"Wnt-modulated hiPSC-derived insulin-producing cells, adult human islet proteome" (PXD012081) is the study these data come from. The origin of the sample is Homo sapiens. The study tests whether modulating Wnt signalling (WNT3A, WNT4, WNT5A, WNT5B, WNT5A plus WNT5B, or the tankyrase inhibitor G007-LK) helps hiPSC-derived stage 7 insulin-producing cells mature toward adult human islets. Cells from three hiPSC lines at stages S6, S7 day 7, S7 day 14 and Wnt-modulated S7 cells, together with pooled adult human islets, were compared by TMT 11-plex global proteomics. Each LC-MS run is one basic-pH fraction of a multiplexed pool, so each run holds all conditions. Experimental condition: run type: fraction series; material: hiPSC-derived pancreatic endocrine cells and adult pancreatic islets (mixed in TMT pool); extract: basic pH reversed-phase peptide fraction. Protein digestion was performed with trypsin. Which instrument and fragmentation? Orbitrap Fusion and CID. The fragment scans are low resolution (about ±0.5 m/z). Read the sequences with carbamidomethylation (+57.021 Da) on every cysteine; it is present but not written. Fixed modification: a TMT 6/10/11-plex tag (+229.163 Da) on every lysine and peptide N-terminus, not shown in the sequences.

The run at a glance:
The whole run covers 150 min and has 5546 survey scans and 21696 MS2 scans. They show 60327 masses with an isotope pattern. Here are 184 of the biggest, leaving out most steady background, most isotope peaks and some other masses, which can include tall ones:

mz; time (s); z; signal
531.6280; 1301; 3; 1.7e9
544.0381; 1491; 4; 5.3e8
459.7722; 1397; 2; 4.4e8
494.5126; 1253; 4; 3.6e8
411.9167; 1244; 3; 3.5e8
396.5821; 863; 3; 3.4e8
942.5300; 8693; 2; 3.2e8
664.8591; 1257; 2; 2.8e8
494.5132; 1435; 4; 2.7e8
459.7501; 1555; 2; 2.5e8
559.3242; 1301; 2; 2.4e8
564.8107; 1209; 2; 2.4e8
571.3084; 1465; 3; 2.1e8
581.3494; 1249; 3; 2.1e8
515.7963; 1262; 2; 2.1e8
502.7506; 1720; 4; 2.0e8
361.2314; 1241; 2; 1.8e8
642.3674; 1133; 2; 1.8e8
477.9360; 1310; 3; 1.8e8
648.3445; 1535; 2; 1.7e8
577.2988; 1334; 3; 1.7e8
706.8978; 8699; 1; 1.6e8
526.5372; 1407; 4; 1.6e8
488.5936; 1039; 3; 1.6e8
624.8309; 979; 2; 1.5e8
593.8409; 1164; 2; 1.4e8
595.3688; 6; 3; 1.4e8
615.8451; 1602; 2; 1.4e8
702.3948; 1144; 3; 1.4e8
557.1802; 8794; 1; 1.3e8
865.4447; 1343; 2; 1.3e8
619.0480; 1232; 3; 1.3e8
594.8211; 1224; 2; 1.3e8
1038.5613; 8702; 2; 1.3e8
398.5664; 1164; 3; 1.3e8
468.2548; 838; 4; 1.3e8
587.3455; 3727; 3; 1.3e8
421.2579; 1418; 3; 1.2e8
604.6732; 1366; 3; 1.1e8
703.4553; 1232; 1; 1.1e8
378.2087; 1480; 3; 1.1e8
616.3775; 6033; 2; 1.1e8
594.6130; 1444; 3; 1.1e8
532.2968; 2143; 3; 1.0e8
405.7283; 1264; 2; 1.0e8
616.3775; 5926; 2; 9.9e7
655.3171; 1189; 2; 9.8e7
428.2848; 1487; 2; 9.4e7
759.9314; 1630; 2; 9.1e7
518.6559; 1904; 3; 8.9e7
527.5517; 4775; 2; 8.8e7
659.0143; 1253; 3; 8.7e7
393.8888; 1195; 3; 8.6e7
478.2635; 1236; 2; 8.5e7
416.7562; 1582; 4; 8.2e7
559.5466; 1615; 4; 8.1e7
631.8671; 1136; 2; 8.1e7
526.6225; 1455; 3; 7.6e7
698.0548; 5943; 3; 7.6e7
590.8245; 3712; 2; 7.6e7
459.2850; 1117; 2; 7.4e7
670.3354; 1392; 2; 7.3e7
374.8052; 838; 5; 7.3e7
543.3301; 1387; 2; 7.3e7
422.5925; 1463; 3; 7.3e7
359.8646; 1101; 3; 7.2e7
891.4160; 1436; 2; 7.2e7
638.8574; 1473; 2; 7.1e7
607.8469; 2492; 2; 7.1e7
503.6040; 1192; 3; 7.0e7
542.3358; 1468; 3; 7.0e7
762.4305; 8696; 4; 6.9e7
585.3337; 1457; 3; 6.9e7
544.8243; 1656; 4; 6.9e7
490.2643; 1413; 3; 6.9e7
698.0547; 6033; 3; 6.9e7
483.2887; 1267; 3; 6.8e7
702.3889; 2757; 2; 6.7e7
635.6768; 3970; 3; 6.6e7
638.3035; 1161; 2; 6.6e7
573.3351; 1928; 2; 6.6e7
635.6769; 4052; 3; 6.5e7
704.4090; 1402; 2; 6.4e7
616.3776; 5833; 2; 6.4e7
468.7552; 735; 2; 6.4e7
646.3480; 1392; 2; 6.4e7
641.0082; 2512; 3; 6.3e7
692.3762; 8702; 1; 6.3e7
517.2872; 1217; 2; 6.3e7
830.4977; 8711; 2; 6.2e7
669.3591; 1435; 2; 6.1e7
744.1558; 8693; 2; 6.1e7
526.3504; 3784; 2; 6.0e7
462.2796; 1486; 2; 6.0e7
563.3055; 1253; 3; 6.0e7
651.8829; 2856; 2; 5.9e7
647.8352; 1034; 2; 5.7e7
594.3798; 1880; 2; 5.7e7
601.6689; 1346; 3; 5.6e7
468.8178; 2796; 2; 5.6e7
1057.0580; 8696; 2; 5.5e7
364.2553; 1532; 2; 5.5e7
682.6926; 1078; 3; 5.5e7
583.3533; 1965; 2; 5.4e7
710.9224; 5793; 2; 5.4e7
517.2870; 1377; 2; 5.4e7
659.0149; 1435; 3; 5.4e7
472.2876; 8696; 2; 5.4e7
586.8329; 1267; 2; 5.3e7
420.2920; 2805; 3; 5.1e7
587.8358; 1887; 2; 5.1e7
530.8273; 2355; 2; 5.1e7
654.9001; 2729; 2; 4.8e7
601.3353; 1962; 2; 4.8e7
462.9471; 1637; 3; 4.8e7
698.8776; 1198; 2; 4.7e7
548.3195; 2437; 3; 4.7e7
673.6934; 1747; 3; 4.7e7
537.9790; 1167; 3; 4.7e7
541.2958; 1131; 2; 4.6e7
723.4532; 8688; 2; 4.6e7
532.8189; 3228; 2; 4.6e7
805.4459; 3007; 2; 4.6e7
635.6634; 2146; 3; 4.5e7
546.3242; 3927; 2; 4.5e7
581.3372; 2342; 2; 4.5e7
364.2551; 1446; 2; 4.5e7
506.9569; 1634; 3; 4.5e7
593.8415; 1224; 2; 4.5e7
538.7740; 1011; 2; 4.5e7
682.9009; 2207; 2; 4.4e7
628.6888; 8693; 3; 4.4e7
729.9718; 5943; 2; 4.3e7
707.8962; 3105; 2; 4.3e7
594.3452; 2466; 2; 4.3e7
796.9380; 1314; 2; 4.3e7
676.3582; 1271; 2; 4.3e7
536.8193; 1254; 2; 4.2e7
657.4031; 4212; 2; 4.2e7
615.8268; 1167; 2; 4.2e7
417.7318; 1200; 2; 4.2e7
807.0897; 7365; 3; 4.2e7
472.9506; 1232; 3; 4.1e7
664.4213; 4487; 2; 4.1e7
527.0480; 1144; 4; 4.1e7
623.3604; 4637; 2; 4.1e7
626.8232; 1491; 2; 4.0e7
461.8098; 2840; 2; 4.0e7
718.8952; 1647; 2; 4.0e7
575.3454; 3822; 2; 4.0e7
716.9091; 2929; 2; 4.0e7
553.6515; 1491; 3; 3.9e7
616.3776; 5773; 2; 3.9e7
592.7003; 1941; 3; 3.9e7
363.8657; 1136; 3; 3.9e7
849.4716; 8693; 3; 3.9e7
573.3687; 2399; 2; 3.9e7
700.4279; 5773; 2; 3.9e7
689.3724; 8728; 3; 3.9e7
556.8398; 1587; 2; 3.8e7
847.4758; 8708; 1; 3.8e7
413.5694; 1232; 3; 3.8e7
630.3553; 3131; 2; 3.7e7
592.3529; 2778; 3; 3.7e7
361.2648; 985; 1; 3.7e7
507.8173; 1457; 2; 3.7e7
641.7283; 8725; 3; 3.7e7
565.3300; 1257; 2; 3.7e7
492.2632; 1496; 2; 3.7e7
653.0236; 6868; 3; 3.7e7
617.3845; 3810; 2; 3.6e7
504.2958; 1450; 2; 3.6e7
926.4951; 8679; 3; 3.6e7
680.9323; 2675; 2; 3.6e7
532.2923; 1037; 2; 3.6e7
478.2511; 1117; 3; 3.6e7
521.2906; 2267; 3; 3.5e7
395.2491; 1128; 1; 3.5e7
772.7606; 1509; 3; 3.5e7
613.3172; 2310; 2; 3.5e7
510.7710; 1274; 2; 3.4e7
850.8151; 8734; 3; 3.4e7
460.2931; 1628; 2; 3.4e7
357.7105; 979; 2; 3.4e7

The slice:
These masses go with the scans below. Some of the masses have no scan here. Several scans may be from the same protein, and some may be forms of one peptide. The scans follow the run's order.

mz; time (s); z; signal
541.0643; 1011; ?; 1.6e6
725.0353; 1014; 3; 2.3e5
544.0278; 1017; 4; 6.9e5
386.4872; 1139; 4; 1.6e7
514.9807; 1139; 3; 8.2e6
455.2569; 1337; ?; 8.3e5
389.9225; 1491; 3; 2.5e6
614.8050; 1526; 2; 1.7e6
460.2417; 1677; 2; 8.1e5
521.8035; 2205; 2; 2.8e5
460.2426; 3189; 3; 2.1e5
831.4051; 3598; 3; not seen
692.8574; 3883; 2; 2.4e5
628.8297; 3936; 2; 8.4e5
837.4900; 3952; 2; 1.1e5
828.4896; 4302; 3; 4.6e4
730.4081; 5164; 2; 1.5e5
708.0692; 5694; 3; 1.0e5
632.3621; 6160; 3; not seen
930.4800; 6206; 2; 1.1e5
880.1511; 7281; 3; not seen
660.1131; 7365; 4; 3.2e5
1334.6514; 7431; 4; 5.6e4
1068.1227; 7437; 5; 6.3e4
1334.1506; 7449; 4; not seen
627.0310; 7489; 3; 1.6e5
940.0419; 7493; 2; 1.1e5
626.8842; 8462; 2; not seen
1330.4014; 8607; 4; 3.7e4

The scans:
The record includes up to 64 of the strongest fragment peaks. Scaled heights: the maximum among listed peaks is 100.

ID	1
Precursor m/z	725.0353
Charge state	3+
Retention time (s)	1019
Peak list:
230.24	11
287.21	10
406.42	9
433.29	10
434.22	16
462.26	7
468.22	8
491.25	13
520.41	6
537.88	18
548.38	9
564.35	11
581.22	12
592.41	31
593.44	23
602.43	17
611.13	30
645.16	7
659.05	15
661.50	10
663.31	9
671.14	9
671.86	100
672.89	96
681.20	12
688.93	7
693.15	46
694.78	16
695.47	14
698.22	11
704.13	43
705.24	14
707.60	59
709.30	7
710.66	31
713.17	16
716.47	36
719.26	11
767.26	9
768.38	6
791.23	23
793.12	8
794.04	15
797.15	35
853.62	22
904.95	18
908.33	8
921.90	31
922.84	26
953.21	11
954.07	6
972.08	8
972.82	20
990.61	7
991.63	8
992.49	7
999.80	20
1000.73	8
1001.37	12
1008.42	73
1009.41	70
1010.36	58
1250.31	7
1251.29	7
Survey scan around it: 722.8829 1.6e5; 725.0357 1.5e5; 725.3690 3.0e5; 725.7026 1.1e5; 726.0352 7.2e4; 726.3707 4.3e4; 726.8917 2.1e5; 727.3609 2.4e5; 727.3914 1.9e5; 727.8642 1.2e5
Potential peptides:
1. THLGERPAECAECGK (0.99)
Source protein: Zinc finger protein 672 (ZNF672, Q499Z4)
Interpreted peaks:
- 433.29: y2
- 462.26: b6²⁺
- 468.22: b2
- 581.22: b3 or b13³⁺
- 611.13: b9²⁺
- 704.13: y10²⁺
- 719.26: prec-H2O³⁺
- 767.26: b5
- 791.23: b12²⁺
- 797.15: y12²⁺
- 853.62: y13²⁺
- 921.90: y14²⁺
- 953.21: y6
- 954.07: y6 M+1

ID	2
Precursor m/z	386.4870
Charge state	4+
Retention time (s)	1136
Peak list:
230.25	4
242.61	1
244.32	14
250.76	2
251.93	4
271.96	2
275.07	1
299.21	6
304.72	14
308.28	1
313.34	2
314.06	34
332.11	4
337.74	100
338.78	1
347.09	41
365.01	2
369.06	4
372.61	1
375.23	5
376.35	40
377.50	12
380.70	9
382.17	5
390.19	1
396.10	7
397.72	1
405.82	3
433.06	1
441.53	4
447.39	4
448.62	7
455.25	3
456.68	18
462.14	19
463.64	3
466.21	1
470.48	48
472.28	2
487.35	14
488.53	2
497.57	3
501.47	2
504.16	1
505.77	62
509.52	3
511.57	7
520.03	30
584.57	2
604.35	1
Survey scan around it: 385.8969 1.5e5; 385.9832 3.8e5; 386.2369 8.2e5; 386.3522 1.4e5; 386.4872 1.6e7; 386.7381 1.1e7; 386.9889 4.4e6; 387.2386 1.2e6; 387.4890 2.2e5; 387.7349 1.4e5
Potential peptides:
1. RRPGGWVEK (0.95)
Source protein: Sodium/potassium-transporting ATPase subunit alpha-1 (ATP1A1, P05023)
Interpreted peaks:
- 314.06: b6³⁺
- 347.09: b7³⁺
- 376.35: y1
- 470.48: b6²⁺
- 487.35: y2-H2O
- 488.53: y2-H2O M+1
- 520.03: b7²⁺

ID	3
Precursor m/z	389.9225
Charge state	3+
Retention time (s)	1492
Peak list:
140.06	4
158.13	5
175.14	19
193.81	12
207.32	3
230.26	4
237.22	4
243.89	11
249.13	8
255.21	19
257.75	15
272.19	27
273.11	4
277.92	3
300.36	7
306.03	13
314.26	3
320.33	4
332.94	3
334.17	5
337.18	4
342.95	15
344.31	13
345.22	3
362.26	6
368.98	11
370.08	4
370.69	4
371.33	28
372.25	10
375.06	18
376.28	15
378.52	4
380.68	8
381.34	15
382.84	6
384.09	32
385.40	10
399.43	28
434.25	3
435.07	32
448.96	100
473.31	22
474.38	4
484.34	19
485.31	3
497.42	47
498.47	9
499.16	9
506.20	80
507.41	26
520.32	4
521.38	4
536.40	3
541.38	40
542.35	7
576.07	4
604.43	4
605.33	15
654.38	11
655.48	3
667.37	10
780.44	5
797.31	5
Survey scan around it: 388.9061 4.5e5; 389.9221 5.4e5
Potential peptides:
1. RQLGLVPR (0.99)
Source protein: Nuclear pore complex protein Nup98-Nup96 (NUP98, P52948)
Interpreted peaks:
- 158.13: y1-NH3
- 175.14: y1
- 193.81: b1²⁺
- 255.21: y2-NH3
- 257.75: b2²⁺
- 272.19: y2
- 314.26: b3²⁺
- 342.95: b4²⁺
- 371.33: y3
- 372.25: y3 M+1
- 384.09: prec-H2O³⁺
- 399.43: b5²⁺
- 448.96: b6²⁺
- 484.34: y4
- 485.31: y4 M+1
- 497.42: b7²⁺
- 541.38: y5
- 542.35: y5 M+1
- 654.38: y6
- 655.48: y6 M+1

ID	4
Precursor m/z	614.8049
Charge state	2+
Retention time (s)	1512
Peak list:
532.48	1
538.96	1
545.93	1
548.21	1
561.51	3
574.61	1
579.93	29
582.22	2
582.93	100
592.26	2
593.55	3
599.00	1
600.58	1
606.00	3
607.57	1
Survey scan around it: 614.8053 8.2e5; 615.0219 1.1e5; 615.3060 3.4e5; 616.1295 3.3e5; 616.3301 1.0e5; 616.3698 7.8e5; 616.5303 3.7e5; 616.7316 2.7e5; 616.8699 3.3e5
Potential peptides:
1. M[Oxidation]MEAFAQR (0.40)
2. MM[Oxidation]EAFAQR (0.20)
3. another sequence or form (0.40)
Source protein: Cytohesin-1 (CYTH1, Q15438) (or a close relative), if the peptide is right
Interpreted peaks, assuming the first:
- 592.26: y5
- 606.00: prec-H2O²⁺

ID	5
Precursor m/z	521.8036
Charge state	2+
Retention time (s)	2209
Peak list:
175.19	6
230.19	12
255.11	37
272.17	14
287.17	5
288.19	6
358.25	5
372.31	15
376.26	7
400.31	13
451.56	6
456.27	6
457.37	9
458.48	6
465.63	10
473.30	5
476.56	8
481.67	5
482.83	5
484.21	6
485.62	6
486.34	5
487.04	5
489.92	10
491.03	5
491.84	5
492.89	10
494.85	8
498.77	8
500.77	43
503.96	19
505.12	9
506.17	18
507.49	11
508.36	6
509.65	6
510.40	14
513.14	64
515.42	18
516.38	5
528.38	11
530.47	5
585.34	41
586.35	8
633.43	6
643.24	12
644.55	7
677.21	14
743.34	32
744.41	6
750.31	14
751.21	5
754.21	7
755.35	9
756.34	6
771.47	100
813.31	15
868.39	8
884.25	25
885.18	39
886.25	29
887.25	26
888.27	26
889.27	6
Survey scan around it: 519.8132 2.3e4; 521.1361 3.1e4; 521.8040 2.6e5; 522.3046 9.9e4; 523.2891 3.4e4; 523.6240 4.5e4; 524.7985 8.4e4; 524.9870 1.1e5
Potential peptides:
1. GLQGWPR (0.98)
Source protein: B9 domain-containing protein 2 (B9D2, Q9BPU9)
Interpreted peaks:
- 175.19: y1
- 272.17: y2
- 287.17: b1
- 372.31: a2
- 400.31: b2
- 510.40: b3-H2O
- 513.14: prec-H2O²⁺
- 515.42: y4
- 516.38: y4 M+1
- 528.38: b3
- 585.34: b4
- 586.35: b4 M+1
- 643.24: y5
- 771.47: b5
- 868.39: b6

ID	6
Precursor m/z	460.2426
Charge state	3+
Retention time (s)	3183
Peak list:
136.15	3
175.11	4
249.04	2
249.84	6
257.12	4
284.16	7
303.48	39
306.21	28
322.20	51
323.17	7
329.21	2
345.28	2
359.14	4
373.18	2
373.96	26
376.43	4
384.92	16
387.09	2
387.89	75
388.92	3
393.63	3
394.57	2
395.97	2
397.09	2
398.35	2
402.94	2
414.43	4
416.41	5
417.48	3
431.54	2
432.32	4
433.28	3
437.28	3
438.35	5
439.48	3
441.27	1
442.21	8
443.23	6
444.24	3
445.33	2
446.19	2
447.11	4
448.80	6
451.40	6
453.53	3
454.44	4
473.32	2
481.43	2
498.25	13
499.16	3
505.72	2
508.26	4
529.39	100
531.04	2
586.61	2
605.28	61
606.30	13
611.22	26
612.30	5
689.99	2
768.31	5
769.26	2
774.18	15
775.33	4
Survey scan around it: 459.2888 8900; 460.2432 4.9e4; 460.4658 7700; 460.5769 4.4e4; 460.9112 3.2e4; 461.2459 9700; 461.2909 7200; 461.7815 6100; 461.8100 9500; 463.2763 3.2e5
Potential peptides:
1. MHLYPADFR (0.99)
Source protein: Zinc finger protein 511 (ZNF511, Q8NB15)
Interpreted peaks:
- 136.15: imm. Y
- 175.11: y1
- 303.48: y5²⁺
- 306.21: b3²⁺
- 322.20: y2
- 384.92: y6²⁺
- 387.89: b4²⁺
- 437.28: y3
- 498.25: b2
- 499.16: b2 M+1
- 508.26: y4
- 529.39: b7²⁺
- 605.28: y5
- 606.30: y5 M+1
- 611.22: b3
- 612.30: b3 M+1
- 768.31: y6
- 769.26: y6 M+1

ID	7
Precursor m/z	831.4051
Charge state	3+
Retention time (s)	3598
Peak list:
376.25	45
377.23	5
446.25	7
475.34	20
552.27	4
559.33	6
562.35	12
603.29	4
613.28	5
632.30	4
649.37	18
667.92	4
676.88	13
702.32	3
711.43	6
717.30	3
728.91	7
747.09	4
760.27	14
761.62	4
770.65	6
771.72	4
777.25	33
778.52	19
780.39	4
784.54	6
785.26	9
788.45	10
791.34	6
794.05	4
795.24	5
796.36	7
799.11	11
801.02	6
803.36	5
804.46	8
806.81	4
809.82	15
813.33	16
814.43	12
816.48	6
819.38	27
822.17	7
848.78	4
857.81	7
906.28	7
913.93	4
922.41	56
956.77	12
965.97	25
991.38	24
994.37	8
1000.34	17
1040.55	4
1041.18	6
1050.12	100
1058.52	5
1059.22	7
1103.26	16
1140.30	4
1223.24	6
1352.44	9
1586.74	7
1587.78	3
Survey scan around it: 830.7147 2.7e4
Potential peptides:
1. SEWQSM[Oxidation]TQESFQESSVK (0.99)
Source protein: SUN domain-containing protein 2 (SUN2, Q9UH99)
Interpreted peaks:
- 376.25: y1
- 377.23: y1 M+1
- 446.25: b2
- 475.34: y2
- 562.35: y3
- 603.29: b8-H2O²⁺
- 632.30: b3
- 649.37: y4
- 667.92: b9-H2O²⁺
- 676.88: b9²⁺
- 711.43: b10-H2O²⁺
- 760.27: b4
- 778.52: y5
- 785.26: b11-H2O²⁺ or b11-NH3²⁺
- 794.05: b11²⁺
- 819.38: a5
- 922.41: b13²⁺
- 965.97: b14²⁺
- 994.37: b6
- 1000.34: b15-H2O²⁺
- 1050.12: b16-H2O²⁺
- 1352.44: b9
- 1586.74: b11
- 1587.78: b11 M+1

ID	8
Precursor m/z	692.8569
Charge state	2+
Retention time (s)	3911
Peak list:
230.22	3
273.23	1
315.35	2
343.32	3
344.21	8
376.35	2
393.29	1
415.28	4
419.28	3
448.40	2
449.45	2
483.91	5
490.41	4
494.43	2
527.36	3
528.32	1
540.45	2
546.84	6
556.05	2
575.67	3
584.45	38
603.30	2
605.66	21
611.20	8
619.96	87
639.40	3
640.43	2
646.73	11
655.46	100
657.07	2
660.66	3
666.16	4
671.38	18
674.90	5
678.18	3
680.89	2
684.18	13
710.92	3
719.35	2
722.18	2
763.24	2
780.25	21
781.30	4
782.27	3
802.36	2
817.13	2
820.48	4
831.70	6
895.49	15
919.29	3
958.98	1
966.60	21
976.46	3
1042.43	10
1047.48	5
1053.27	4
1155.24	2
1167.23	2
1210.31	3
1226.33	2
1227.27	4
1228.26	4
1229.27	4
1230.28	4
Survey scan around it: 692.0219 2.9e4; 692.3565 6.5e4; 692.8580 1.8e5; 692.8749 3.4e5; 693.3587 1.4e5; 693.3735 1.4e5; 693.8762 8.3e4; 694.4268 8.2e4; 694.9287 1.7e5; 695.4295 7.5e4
Potential peptides:
1. YFAGNLASGGAAG (0.90)
Source protein: ADP/ATP translocase 3 (SLC25A6, P12236) (or a close relative)
Interpreted peaks:
- 419.28: y6
- 490.41: y7
- 540.45: b2
- 611.20: b3
- 684.18: prec-H2O²⁺
- 895.49: b6
- 966.60: b7

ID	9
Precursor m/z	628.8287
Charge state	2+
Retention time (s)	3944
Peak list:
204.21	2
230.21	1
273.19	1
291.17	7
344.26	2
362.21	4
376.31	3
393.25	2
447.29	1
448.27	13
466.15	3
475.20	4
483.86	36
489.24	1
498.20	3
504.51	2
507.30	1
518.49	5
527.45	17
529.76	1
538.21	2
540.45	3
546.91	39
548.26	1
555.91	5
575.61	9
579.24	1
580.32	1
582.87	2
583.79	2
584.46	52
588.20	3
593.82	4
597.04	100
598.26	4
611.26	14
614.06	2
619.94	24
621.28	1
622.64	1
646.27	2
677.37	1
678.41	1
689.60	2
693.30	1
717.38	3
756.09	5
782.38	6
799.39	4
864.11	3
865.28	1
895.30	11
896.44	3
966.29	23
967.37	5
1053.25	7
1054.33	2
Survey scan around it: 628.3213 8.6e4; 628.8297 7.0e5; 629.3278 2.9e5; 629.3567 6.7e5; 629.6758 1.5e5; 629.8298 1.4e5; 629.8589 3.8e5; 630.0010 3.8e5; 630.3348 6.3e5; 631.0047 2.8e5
Against scan 8, the neutral mass is about 128.06 Da lighter. Recurring here: scan 8's b2, b3, b6 and b7. Shifted by that mass: that scan's y6 to 291.17 (y4 here), y7 to 362.21 (y5 here).
Potential peptides:
1. YFAGNLASGGA (0.99)
Source protein: ADP/ATP translocase 3 (SLC25A6, P12236) (or a close relative)
Interpreted peaks:
- 291.17: y4
- 362.21: y5
- 475.20: y6
- 540.45: b2
- 611.26: b3
- 619.94: prec-H2O²⁺
- 717.38: y9
- 782.38: b5
- 895.30: b6
- 896.44: b6 M+1
- 966.29: b7
- 967.37: b7 M+1

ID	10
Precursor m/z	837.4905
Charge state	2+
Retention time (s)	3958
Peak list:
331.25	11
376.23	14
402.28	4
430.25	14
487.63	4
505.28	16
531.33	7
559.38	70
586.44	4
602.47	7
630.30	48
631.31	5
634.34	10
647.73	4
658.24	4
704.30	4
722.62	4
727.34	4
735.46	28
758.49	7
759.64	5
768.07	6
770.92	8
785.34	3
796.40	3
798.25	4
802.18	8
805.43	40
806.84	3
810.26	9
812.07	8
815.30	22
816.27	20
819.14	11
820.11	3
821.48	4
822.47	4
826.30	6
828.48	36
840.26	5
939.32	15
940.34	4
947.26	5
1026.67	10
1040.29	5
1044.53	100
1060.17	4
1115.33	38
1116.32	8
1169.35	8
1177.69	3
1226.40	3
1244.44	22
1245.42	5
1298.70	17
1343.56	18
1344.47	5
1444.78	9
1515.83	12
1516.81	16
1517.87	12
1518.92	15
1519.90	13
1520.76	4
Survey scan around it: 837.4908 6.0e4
Potential peptides:
1. TVEAPLVTEEK (0.99)
Source protein: Msx2-interacting protein (SPEN, Q96T58)
Interpreted peaks:
- 331.25: b1
- 376.23: y1
- 402.28: a2
- 430.25: b2
- 505.28: y2
- 531.33: a3
- 559.38: b3
- 602.47: a4
- 630.30: b4
- 631.31: b4 M+1
- 634.34: y3
- 727.34: b5
- 735.46: y4
- 828.48: prec-H2O²⁺
- 939.32: b7
- 940.34: b7 M+1
- 1026.67: y7-H2O
- 1044.53: y7
- 1115.33: y8
- 1116.32: y8 M+1
- 1244.44: y9
- 1245.42: y9 M+1
- 1298.70: b10
- 1343.56: y10
- 1344.47: y10 M+1

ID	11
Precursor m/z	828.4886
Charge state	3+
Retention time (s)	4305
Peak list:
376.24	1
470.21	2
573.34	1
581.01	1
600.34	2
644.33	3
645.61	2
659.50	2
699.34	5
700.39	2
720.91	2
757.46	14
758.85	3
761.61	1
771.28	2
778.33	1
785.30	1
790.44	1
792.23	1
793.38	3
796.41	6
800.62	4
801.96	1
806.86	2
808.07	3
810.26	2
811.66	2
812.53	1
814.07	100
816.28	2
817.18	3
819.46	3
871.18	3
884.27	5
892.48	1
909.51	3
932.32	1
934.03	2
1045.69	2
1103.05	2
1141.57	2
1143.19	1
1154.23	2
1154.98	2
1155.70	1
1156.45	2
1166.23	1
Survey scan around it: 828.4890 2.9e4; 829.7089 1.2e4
Potential peptides: no confident match

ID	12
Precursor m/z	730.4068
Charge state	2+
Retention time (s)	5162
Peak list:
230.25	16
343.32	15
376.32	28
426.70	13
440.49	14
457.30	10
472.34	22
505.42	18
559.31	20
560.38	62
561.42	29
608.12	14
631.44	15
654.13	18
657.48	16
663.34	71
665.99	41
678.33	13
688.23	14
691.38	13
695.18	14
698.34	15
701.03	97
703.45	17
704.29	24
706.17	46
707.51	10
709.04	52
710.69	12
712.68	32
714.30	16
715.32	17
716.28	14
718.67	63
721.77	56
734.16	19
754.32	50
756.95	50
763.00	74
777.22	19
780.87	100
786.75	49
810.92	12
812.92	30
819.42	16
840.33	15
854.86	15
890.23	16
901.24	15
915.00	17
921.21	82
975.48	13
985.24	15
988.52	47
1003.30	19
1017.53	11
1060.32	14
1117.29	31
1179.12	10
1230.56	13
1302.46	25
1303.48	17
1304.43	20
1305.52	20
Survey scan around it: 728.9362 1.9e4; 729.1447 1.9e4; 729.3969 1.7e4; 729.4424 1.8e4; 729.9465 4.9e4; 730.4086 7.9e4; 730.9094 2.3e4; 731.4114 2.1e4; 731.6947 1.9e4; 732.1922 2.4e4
Potential peptides:
1. LESFPSIGPQR (0.99)
Source protein: Calcineurin-binding protein cabin-1 (CABIN1, Q9Y6J0)
Interpreted peaks:
- 343.32: b1
- 457.30: y4
- 472.34: b2
- 559.31: b3
- 657.48: y6
- 678.33: a4
- 688.23: b4-H2O
- 706.17: b4
- 721.77: prec-H2O²⁺
- 754.32: y7
- 901.24: y8
- 988.52: y9
- 1117.29: y10

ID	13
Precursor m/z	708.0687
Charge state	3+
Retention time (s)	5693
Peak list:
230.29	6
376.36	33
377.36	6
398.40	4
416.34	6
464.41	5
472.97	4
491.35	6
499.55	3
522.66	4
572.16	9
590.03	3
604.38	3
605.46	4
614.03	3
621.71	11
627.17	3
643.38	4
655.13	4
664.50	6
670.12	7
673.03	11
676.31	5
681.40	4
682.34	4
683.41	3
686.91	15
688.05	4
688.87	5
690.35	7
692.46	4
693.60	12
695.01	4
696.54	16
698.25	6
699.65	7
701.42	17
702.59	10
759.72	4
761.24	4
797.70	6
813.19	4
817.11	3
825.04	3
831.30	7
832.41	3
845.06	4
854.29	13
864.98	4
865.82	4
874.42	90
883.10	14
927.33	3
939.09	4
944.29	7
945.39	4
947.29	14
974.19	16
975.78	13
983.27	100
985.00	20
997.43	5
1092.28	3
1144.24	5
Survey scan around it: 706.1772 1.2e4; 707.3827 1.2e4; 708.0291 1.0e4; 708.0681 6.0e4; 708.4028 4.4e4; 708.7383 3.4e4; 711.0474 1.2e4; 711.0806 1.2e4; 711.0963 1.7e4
Potential peptides:
1. GELNTSIFSSRPIDK (0.99)
Source protein: Prenylcysteine oxidase 1 (PCYOX1, Q9UHG3)
Interpreted peaks:
- 376.36: y1
- 377.36: y1 M+1
- 491.35: y2
- 604.38: y3
- 643.38: b4
- 701.42: y4
- 702.59: y4 M+1
- 831.30: b6
- 832.41: b6 M+1
- 854.29: y13²⁺
- 874.42: b14²⁺

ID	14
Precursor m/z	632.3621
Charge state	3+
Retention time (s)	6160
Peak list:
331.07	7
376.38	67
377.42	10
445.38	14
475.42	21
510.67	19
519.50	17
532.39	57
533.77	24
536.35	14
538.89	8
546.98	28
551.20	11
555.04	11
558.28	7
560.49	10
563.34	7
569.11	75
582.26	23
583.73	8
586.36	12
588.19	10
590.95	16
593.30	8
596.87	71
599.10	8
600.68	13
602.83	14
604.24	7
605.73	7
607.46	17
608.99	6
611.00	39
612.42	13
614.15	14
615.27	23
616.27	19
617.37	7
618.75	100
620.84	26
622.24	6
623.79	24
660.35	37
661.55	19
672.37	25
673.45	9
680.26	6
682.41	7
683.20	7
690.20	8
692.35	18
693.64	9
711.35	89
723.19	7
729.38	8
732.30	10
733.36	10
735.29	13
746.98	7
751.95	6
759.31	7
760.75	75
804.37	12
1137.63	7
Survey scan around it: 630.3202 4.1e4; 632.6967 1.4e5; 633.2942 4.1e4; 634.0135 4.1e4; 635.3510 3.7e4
Potential peptides:
1. YGIEPTM[Oxidation]VVQGVK (0.90)
Source protein: Ubiquitin-like modifier-activating enzyme 6 (UBA6, A0AVT1)
Interpreted peaks:
- 376.38: y1
- 377.42: y1 M+1
- 475.42: y2
- 519.50: b7²⁺
- 532.39: y3
- 563.34: b3
- 569.11: b8²⁺
- 602.83: y9²⁺
- 618.75: b9²⁺
- 660.35: y4
- 682.41: b10²⁺
- 692.35: b4
- 711.35: b11²⁺
- 760.75: b12²⁺

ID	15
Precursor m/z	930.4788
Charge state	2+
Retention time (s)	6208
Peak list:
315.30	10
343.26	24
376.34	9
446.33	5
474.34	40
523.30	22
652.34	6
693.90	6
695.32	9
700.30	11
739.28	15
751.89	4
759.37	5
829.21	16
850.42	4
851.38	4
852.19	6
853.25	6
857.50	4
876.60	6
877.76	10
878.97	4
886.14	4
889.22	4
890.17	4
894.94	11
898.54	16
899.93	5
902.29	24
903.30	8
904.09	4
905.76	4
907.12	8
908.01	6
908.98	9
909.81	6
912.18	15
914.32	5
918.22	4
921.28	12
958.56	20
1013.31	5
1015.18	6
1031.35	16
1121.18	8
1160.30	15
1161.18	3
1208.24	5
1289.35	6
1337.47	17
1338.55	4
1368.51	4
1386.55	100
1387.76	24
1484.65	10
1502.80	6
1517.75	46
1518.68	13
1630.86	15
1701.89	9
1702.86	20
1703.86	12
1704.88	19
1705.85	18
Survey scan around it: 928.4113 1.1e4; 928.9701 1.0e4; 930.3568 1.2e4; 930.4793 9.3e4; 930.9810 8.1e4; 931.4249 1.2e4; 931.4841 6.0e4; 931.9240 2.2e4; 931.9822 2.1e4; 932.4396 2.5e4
Potential peptides:
1. IMPEEEYSEFK (0.99)
Source protein: Ras GTPase-activating protein 1 (RASA1, P20936)
Interpreted peaks:
- 315.30: a1
- 343.26: b1
- 376.34: y1
- 446.33: a2
- 474.34: b2
- 523.30: y2
- 652.34: y3
- 693.90: y9²⁺
- 700.30: b4
- 739.28: y4
- 759.37: y10²⁺
- 829.21: b5
- 902.29: y5
- 903.30: y5 M+1
- 921.28: prec-H2O²⁺
- 958.56: b6
- 1013.31: y6-H2O
- 1031.35: y6
- 1160.30: y7
- 1161.18: y7 M+1
- 1289.35: y8
- 1337.47: b9
- 1338.55: b9 M+1
- 1368.51: y9-H2O
- 1386.55: y9
- 1484.65: b10
- 1517.75: y10
- 1518.68: y10 M+1

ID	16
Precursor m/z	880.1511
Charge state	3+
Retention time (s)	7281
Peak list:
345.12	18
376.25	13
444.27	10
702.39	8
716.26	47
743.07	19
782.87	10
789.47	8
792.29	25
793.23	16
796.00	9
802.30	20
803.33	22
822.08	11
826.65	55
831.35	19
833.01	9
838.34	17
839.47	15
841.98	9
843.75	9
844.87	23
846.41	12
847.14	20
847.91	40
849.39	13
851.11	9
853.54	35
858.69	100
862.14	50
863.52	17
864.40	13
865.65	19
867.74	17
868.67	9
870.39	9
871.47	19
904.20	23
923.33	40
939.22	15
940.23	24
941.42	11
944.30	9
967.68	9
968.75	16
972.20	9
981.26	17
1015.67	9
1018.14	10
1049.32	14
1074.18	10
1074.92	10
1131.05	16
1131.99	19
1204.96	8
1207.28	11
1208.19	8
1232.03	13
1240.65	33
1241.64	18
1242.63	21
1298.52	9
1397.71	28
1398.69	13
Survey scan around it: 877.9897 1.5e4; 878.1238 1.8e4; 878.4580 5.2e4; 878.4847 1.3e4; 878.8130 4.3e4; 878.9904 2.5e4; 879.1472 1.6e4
Potential peptides:
1. FYHDWNDKEIEVLNK at M+1 (0.99)
Source protein: Obg-like ATPase 1 (OLA1, Q9NTK5)
Interpreted peaks:
- 376.25: y1
- 702.39: y4
- 716.26: y8²⁺
- 782.87: b8²⁺
- 792.29: b4
- 793.23: b4 M+1
- 831.35: y5
- 847.91: b9²⁺
- 904.20: b10²⁺
- 923.33: y11²⁺
- 968.75: b11²⁺
- 981.26: y12²⁺
- 1018.14: b12²⁺
- 1074.92: b13²⁺
- 1131.05: y14²⁺
- 1131.99: b14²⁺

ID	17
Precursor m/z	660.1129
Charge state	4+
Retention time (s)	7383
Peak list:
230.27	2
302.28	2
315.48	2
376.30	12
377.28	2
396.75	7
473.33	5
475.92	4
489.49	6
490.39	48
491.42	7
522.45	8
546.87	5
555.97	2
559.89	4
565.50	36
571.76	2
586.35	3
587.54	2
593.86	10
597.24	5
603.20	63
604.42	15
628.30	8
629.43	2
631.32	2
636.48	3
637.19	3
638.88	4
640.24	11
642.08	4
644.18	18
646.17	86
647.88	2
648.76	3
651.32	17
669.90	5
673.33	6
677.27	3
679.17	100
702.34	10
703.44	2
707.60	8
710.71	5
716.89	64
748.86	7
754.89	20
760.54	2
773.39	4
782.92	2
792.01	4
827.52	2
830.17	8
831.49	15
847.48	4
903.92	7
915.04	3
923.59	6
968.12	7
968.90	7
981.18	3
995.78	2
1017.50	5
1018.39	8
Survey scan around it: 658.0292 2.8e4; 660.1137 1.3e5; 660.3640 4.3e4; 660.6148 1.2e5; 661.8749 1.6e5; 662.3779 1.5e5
Potential peptides:
1. FYHDWNDKEIEVLNK (0.99)
Source protein: Obg-like ATPase 1 (OLA1, Q9NTK5)
Interpreted peaks:
- 376.30: y1
- 490.39: y2
- 491.42: y2 M+1
- 565.50: b9³⁺
- 603.20: y3 or b10³⁺
- 646.17: b11³⁺
- 677.27: b3
- 679.17: b12³⁺
- 702.34: y4
- 703.44: y4 M+1
- 716.89: b13³⁺
- 754.89: b14³⁺ or y14³⁺
- 773.39: y9²⁺
- 782.92: b8²⁺
- 830.17: y10²⁺
- 831.49: y5
- 847.48: b9²⁺
- 903.92: b10²⁺
- 923.59: y11²⁺
- 981.18: y12²⁺
- 1018.39: b12²⁺

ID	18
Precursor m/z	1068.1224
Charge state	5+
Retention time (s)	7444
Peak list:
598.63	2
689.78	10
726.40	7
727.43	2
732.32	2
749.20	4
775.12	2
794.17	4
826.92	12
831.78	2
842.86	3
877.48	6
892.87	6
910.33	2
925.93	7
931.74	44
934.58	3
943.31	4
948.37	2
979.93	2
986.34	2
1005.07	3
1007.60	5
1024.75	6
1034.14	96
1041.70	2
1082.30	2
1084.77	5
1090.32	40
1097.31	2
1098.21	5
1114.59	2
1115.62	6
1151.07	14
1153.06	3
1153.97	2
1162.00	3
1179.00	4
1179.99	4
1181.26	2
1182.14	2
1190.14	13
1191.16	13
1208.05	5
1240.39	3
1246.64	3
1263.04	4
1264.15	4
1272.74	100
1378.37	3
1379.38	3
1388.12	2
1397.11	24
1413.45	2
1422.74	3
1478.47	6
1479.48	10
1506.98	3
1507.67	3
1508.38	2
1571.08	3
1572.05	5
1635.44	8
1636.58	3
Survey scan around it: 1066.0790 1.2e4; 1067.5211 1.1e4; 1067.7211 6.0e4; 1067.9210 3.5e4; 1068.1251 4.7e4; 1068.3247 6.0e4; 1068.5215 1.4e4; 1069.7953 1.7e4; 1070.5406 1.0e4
Potential peptides:
1. M[Oxidation]QELYGDGKDGDTQTDAGGEPDSLGQQPTDTPYEWDLDKK at M+3 (0.35)
2. M[Oxidation]Q[Deamidated]ELYGDGKDGDTQTDAGGEPDSLGQQPTDTPYEWDLDKK at M+2 (0.25)
3. M[Oxidation]QELYGDGKDGDTQ[Deamidated]TDAGGEPDSLGQQPTDTPYEWDLDKK at M+2 (0.25)
Source protein: 17S U2 SnRNP complex component HTATSF1 (HTATSF1, O43719)
Interpreted peaks, assuming the first:
- 826.92: y9²⁺
- 1190.14: y16²⁺
- 1378.37: b22²⁺
- 1506.98: b25²⁺

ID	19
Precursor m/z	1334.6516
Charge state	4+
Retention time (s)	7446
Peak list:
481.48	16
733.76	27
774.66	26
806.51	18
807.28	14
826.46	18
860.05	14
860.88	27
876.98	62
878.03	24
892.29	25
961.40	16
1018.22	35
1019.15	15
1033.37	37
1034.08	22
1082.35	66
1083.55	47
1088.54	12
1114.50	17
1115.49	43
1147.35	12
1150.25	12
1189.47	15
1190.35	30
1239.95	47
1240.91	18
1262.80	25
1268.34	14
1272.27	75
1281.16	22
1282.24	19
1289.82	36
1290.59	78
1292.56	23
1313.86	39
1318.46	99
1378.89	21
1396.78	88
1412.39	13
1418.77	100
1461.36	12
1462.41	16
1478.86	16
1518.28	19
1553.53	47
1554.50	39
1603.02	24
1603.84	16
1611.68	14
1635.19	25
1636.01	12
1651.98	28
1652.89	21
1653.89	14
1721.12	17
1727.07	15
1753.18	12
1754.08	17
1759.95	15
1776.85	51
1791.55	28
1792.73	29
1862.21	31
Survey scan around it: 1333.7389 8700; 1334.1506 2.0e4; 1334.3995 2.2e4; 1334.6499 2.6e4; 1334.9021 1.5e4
Potential peptides:
1. M[Oxidation]QELYGDGKDGDTQTDAGGEPDSLGQ[Deamidated]QPTDTPYEWDLDKK at M+1 (0.30)
2. M[Oxidation]QELYGDGKDGDTQTDAGGEPDSLGQQ[Deamidated]PTDTPYEWDLDKK at M+1 (0.30)
3. M[Oxidation]QELYGDGKDGDTQTDAGGEPDSLGQQPTDTPYEWDLDKK at M+2 (0.25)
4. another sequence or form (0.15)
Source protein: 17S U2 SnRNP complex component HTATSF1 (HTATSF1, O43719)
Interpreted peaks, assuming the first:
- 481.48: y4²⁺
- 806.51: b10²⁺
- 876.98: y10²⁺
- 892.29: b5-H2O or b12²⁺
- 961.40: y4
- 1033.37: y13²⁺
- 1082.35: b7
- 1115.49: b16²⁺
- 1262.80: y6
- 1272.27: b20²⁺
- 1290.59: y18²⁺
- 1396.78: y20²⁺
- 1418.77: y33³⁺
- 1461.36: y21²⁺
- 1518.28: y23²⁺
- 1553.53: y24²⁺
- 1611.68: b10
- 1635.19: b27²⁺
- 1651.98: y9
- 1652.89: y9 M+1
- 1776.85: y28²⁺
- 1862.21: y30²⁺

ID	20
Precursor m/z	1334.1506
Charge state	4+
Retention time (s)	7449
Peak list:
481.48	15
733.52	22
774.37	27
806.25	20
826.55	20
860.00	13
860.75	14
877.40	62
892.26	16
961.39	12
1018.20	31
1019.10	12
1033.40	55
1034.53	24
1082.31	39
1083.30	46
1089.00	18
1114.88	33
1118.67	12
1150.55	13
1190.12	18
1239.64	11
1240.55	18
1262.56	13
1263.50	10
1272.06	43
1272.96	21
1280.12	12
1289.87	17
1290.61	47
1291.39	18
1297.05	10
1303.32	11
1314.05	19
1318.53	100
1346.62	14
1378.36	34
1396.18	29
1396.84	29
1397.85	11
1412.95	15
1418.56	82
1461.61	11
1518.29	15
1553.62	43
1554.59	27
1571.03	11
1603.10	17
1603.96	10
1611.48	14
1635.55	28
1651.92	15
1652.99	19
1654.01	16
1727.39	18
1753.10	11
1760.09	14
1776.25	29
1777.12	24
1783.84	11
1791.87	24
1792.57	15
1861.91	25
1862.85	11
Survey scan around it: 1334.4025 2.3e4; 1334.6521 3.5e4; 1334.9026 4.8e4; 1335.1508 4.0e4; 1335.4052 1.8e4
Potential peptides:
1. M[Oxidation]QELYGDGKDGDTQTDAGGEPDSLGQQPTDTPYEWDLDKK (0.90)
Source protein: 17S U2 SnRNP complex component HTATSF1 (HTATSF1, O43719)
Interpreted peaks:
- 481.48: y4²⁺
- 733.52: y2
- 806.25: b10²⁺
- 826.55: y9²⁺
- 877.40: y10²⁺
- 892.26: b5-H2O or b12²⁺
- 961.39: y4
- 1033.40: y13²⁺
- 1082.31: b7
- 1114.88: b16²⁺
- 1150.55: b17²⁺ or y27³⁺
- 1190.12: y16²⁺
- 1262.56: y6
- 1263.50: y6 M+1
- 1272.06: b20²⁺
- 1280.12: y31³⁺
- 1290.61: y18²⁺
- 1378.36: b22²⁺
- 1396.18: y20²⁺
- 1553.62: y24²⁺
- 1571.03: b26²⁺
- 1611.48: b10
- 1651.92: y9
- 1776.25: y28²⁺
- 1783.84: b12
- 1861.91: y30²⁺

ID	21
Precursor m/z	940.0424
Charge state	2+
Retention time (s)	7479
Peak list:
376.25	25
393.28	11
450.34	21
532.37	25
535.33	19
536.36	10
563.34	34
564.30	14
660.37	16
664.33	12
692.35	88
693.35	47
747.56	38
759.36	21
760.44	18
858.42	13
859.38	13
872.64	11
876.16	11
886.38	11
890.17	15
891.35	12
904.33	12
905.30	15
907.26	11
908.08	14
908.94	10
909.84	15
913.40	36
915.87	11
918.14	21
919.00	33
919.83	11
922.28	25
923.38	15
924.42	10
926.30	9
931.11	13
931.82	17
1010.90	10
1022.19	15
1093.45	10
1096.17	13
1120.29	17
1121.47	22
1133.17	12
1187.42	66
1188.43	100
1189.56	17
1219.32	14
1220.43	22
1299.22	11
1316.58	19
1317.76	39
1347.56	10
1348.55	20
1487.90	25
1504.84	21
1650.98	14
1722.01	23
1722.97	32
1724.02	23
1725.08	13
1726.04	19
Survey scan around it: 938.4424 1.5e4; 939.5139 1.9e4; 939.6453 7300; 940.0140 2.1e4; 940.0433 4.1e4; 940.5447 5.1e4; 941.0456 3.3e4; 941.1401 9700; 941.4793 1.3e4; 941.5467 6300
Compared with scan 14, this peptide measures about 15.99 Da lighter. Shared peaks include scan 14's b3, b4, y1, y3 and y4.
Potential peptides:
1. YGIEPTMVVQGVK (0.99)
Source protein: Ubiquitin-like modifier-activating enzyme 6 (UBA6, A0AVT1)
Interpreted peaks:
- 376.25: y1
- 393.28: b1
- 450.34: b2
- 532.37: y3
- 535.33: a3
- 563.34: b3
- 564.30: b3 M+1
- 660.37: y4
- 664.33: a4
- 692.35: b4
- 693.35: b4 M+1
- 759.36: y5
- 858.42: y6
- 931.11: prec-H2O²⁺
- 1187.42: y9
- 1316.58: y10
- 1347.56: b10

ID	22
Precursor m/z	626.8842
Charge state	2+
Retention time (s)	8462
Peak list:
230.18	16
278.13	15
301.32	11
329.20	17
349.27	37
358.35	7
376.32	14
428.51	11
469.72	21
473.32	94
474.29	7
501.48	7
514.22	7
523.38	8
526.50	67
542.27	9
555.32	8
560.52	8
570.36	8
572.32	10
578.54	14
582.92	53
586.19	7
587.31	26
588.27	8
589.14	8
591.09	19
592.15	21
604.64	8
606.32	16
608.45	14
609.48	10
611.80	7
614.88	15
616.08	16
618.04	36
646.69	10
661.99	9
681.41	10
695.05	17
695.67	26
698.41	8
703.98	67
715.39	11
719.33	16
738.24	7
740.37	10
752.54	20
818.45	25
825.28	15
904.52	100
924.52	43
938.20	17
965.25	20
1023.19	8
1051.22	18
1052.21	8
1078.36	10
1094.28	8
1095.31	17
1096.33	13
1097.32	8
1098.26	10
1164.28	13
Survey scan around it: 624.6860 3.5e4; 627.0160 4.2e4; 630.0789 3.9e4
Potential peptides:
1. VVSGFVFLR (0.90)
Source protein: Ras GTPase-activating protein 1 (RASA1, P20936)
Interpreted peaks:
- 301.32: a1
- 329.20: b1
- 555.32: b4-NH3
- 572.32: b4
- 618.04: prec-H2O²⁺
- 681.41: y5
- 719.33: b5
- 818.45: b6
- 825.28: y7
- 924.52: y8

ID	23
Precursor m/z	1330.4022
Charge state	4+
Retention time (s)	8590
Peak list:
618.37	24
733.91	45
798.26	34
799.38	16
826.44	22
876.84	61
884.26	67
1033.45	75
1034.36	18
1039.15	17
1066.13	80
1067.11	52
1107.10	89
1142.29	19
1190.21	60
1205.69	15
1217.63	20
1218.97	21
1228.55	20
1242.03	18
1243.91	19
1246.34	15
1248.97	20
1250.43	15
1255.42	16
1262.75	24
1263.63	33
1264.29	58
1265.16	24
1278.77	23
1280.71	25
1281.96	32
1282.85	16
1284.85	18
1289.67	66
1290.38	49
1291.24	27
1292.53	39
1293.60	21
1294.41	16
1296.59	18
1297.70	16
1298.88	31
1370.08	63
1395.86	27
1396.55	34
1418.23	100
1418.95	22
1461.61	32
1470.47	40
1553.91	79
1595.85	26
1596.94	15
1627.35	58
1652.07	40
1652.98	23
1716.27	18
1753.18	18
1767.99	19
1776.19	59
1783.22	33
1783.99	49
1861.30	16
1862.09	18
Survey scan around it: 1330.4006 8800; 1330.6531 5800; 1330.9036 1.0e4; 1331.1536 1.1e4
Potential peptides:
1. MQELYGDGKDGDTQTDAGGEPDSLGQQPTDTPYEWDLDKK at M+1 (0.90)
Source protein: 17S U2 SnRNP complex component HTATSF1 (HTATSF1, O43719)
Interpreted peaks:
- 618.37: b3
- 733.91: y2
- 1107.10: b16²⁺
- 1190.21: y16²⁺
- 1242.03: y30³⁺
- 1255.42: b20-H2O²⁺
- 1262.75: y6
- 1264.29: b20²⁺
- 1290.38: y18²⁺
- 1370.08: b22²⁺
- 1396.55: y20²⁺
- 1418.23: y33³⁺
- 1470.47: b24²⁺
- 1595.85: b10
- 1596.94: b10 M+1
- 1652.07: y9
- 1753.18: y10
- 1767.99: b12
- 1776.19: y28²⁺
- 1783.22: b30²⁺

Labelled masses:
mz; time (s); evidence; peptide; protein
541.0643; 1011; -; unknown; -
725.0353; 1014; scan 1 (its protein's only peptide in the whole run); THLGERPAECAECGK; ZNF672 (rests on one peptide)
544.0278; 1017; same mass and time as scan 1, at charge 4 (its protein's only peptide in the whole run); THLGERPAECAECGK; ZNF672 (rests on one peptide)
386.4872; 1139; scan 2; RRPGGWVEK; ATP1A1
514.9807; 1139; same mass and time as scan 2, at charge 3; RRPGGWVEK; ATP1A1
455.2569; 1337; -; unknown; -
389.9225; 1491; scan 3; RQLGLVPR; NUP98
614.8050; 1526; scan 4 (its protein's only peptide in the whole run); M[Oxidation]MEAFAQR (only a guess); CYTH1 (or a close relative), if the peptide is right (rests on one peptide)
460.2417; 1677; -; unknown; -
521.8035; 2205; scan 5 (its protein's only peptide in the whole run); GLQGWPR; B9D2 (rests on one peptide)
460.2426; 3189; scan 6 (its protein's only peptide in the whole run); MHLYPADFR; ZNF511 (rests on one peptide)
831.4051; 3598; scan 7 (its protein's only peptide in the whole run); SEWQSM[Oxidation]TQESFQESSVK; SUN2 (rests on one peptide)
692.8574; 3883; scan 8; YFAGNLASGGAAG; SLC25A6 (or a close relative)
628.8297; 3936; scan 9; YFAGNLASGGA; SLC25A6 (or a close relative)
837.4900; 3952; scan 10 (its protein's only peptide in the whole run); TVEAPLVTEEK; SPEN (rests on one peptide)
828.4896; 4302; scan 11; unknown; -
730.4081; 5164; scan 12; LESFPSIGPQR; CABIN1
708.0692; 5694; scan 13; GELNTSIFSSRPIDK; PCYOX1
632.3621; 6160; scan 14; YGIEPTM[Oxidation]VVQGVK; UBA6
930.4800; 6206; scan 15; IMPEEEYSEFK; RASA1
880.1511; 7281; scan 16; FYHDWNDKEIEVLNK at M+1; OLA1
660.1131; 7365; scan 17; FYHDWNDKEIEVLNK; OLA1
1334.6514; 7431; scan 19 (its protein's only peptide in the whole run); M[Oxidation]QELYGDGKDGDTQTDAGGEPDSLGQ[Deamidated]QPTDTPYEWDLDKK at M+1 (uncertain); HTATSF1 (rests on one peptide)
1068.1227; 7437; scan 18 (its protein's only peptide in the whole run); M[Oxidation]QELYGDGKDGDTQTDAGGEPDSLGQQPTDTPYEWDLDKK at M+3 (uncertain); HTATSF1 (rests on one peptide)
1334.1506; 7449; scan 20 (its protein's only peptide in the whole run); M[Oxidation]QELYGDGKDGDTQTDAGGEPDSLGQQPTDTPYEWDLDKK; HTATSF1 (rests on one peptide)
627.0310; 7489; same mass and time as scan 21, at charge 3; YGIEPTMVVQGVK; UBA6
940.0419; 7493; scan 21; YGIEPTMVVQGVK; UBA6
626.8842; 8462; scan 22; VVSGFVFLR; RASA1
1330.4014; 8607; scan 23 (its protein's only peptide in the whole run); MQELYGDGKDGDTQTDAGGEPDSLGQQPTDTPYEWDLDKK at M+1; HTATSF1 (rests on one peptide)

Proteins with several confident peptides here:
- Scans 8 and 9: 2 peptides of ADP/ATP translocase 3 (SLC25A6, P12236). These scans cover residues 112-124 of its 298 residues. Each could also come from a close relative.
- Scans 15 and 22: 2 peptides of Ras GTPase-activating protein 1 (RASA1, P20936). These scans cover residues 717-727 and 895-903 of its 1047 residues.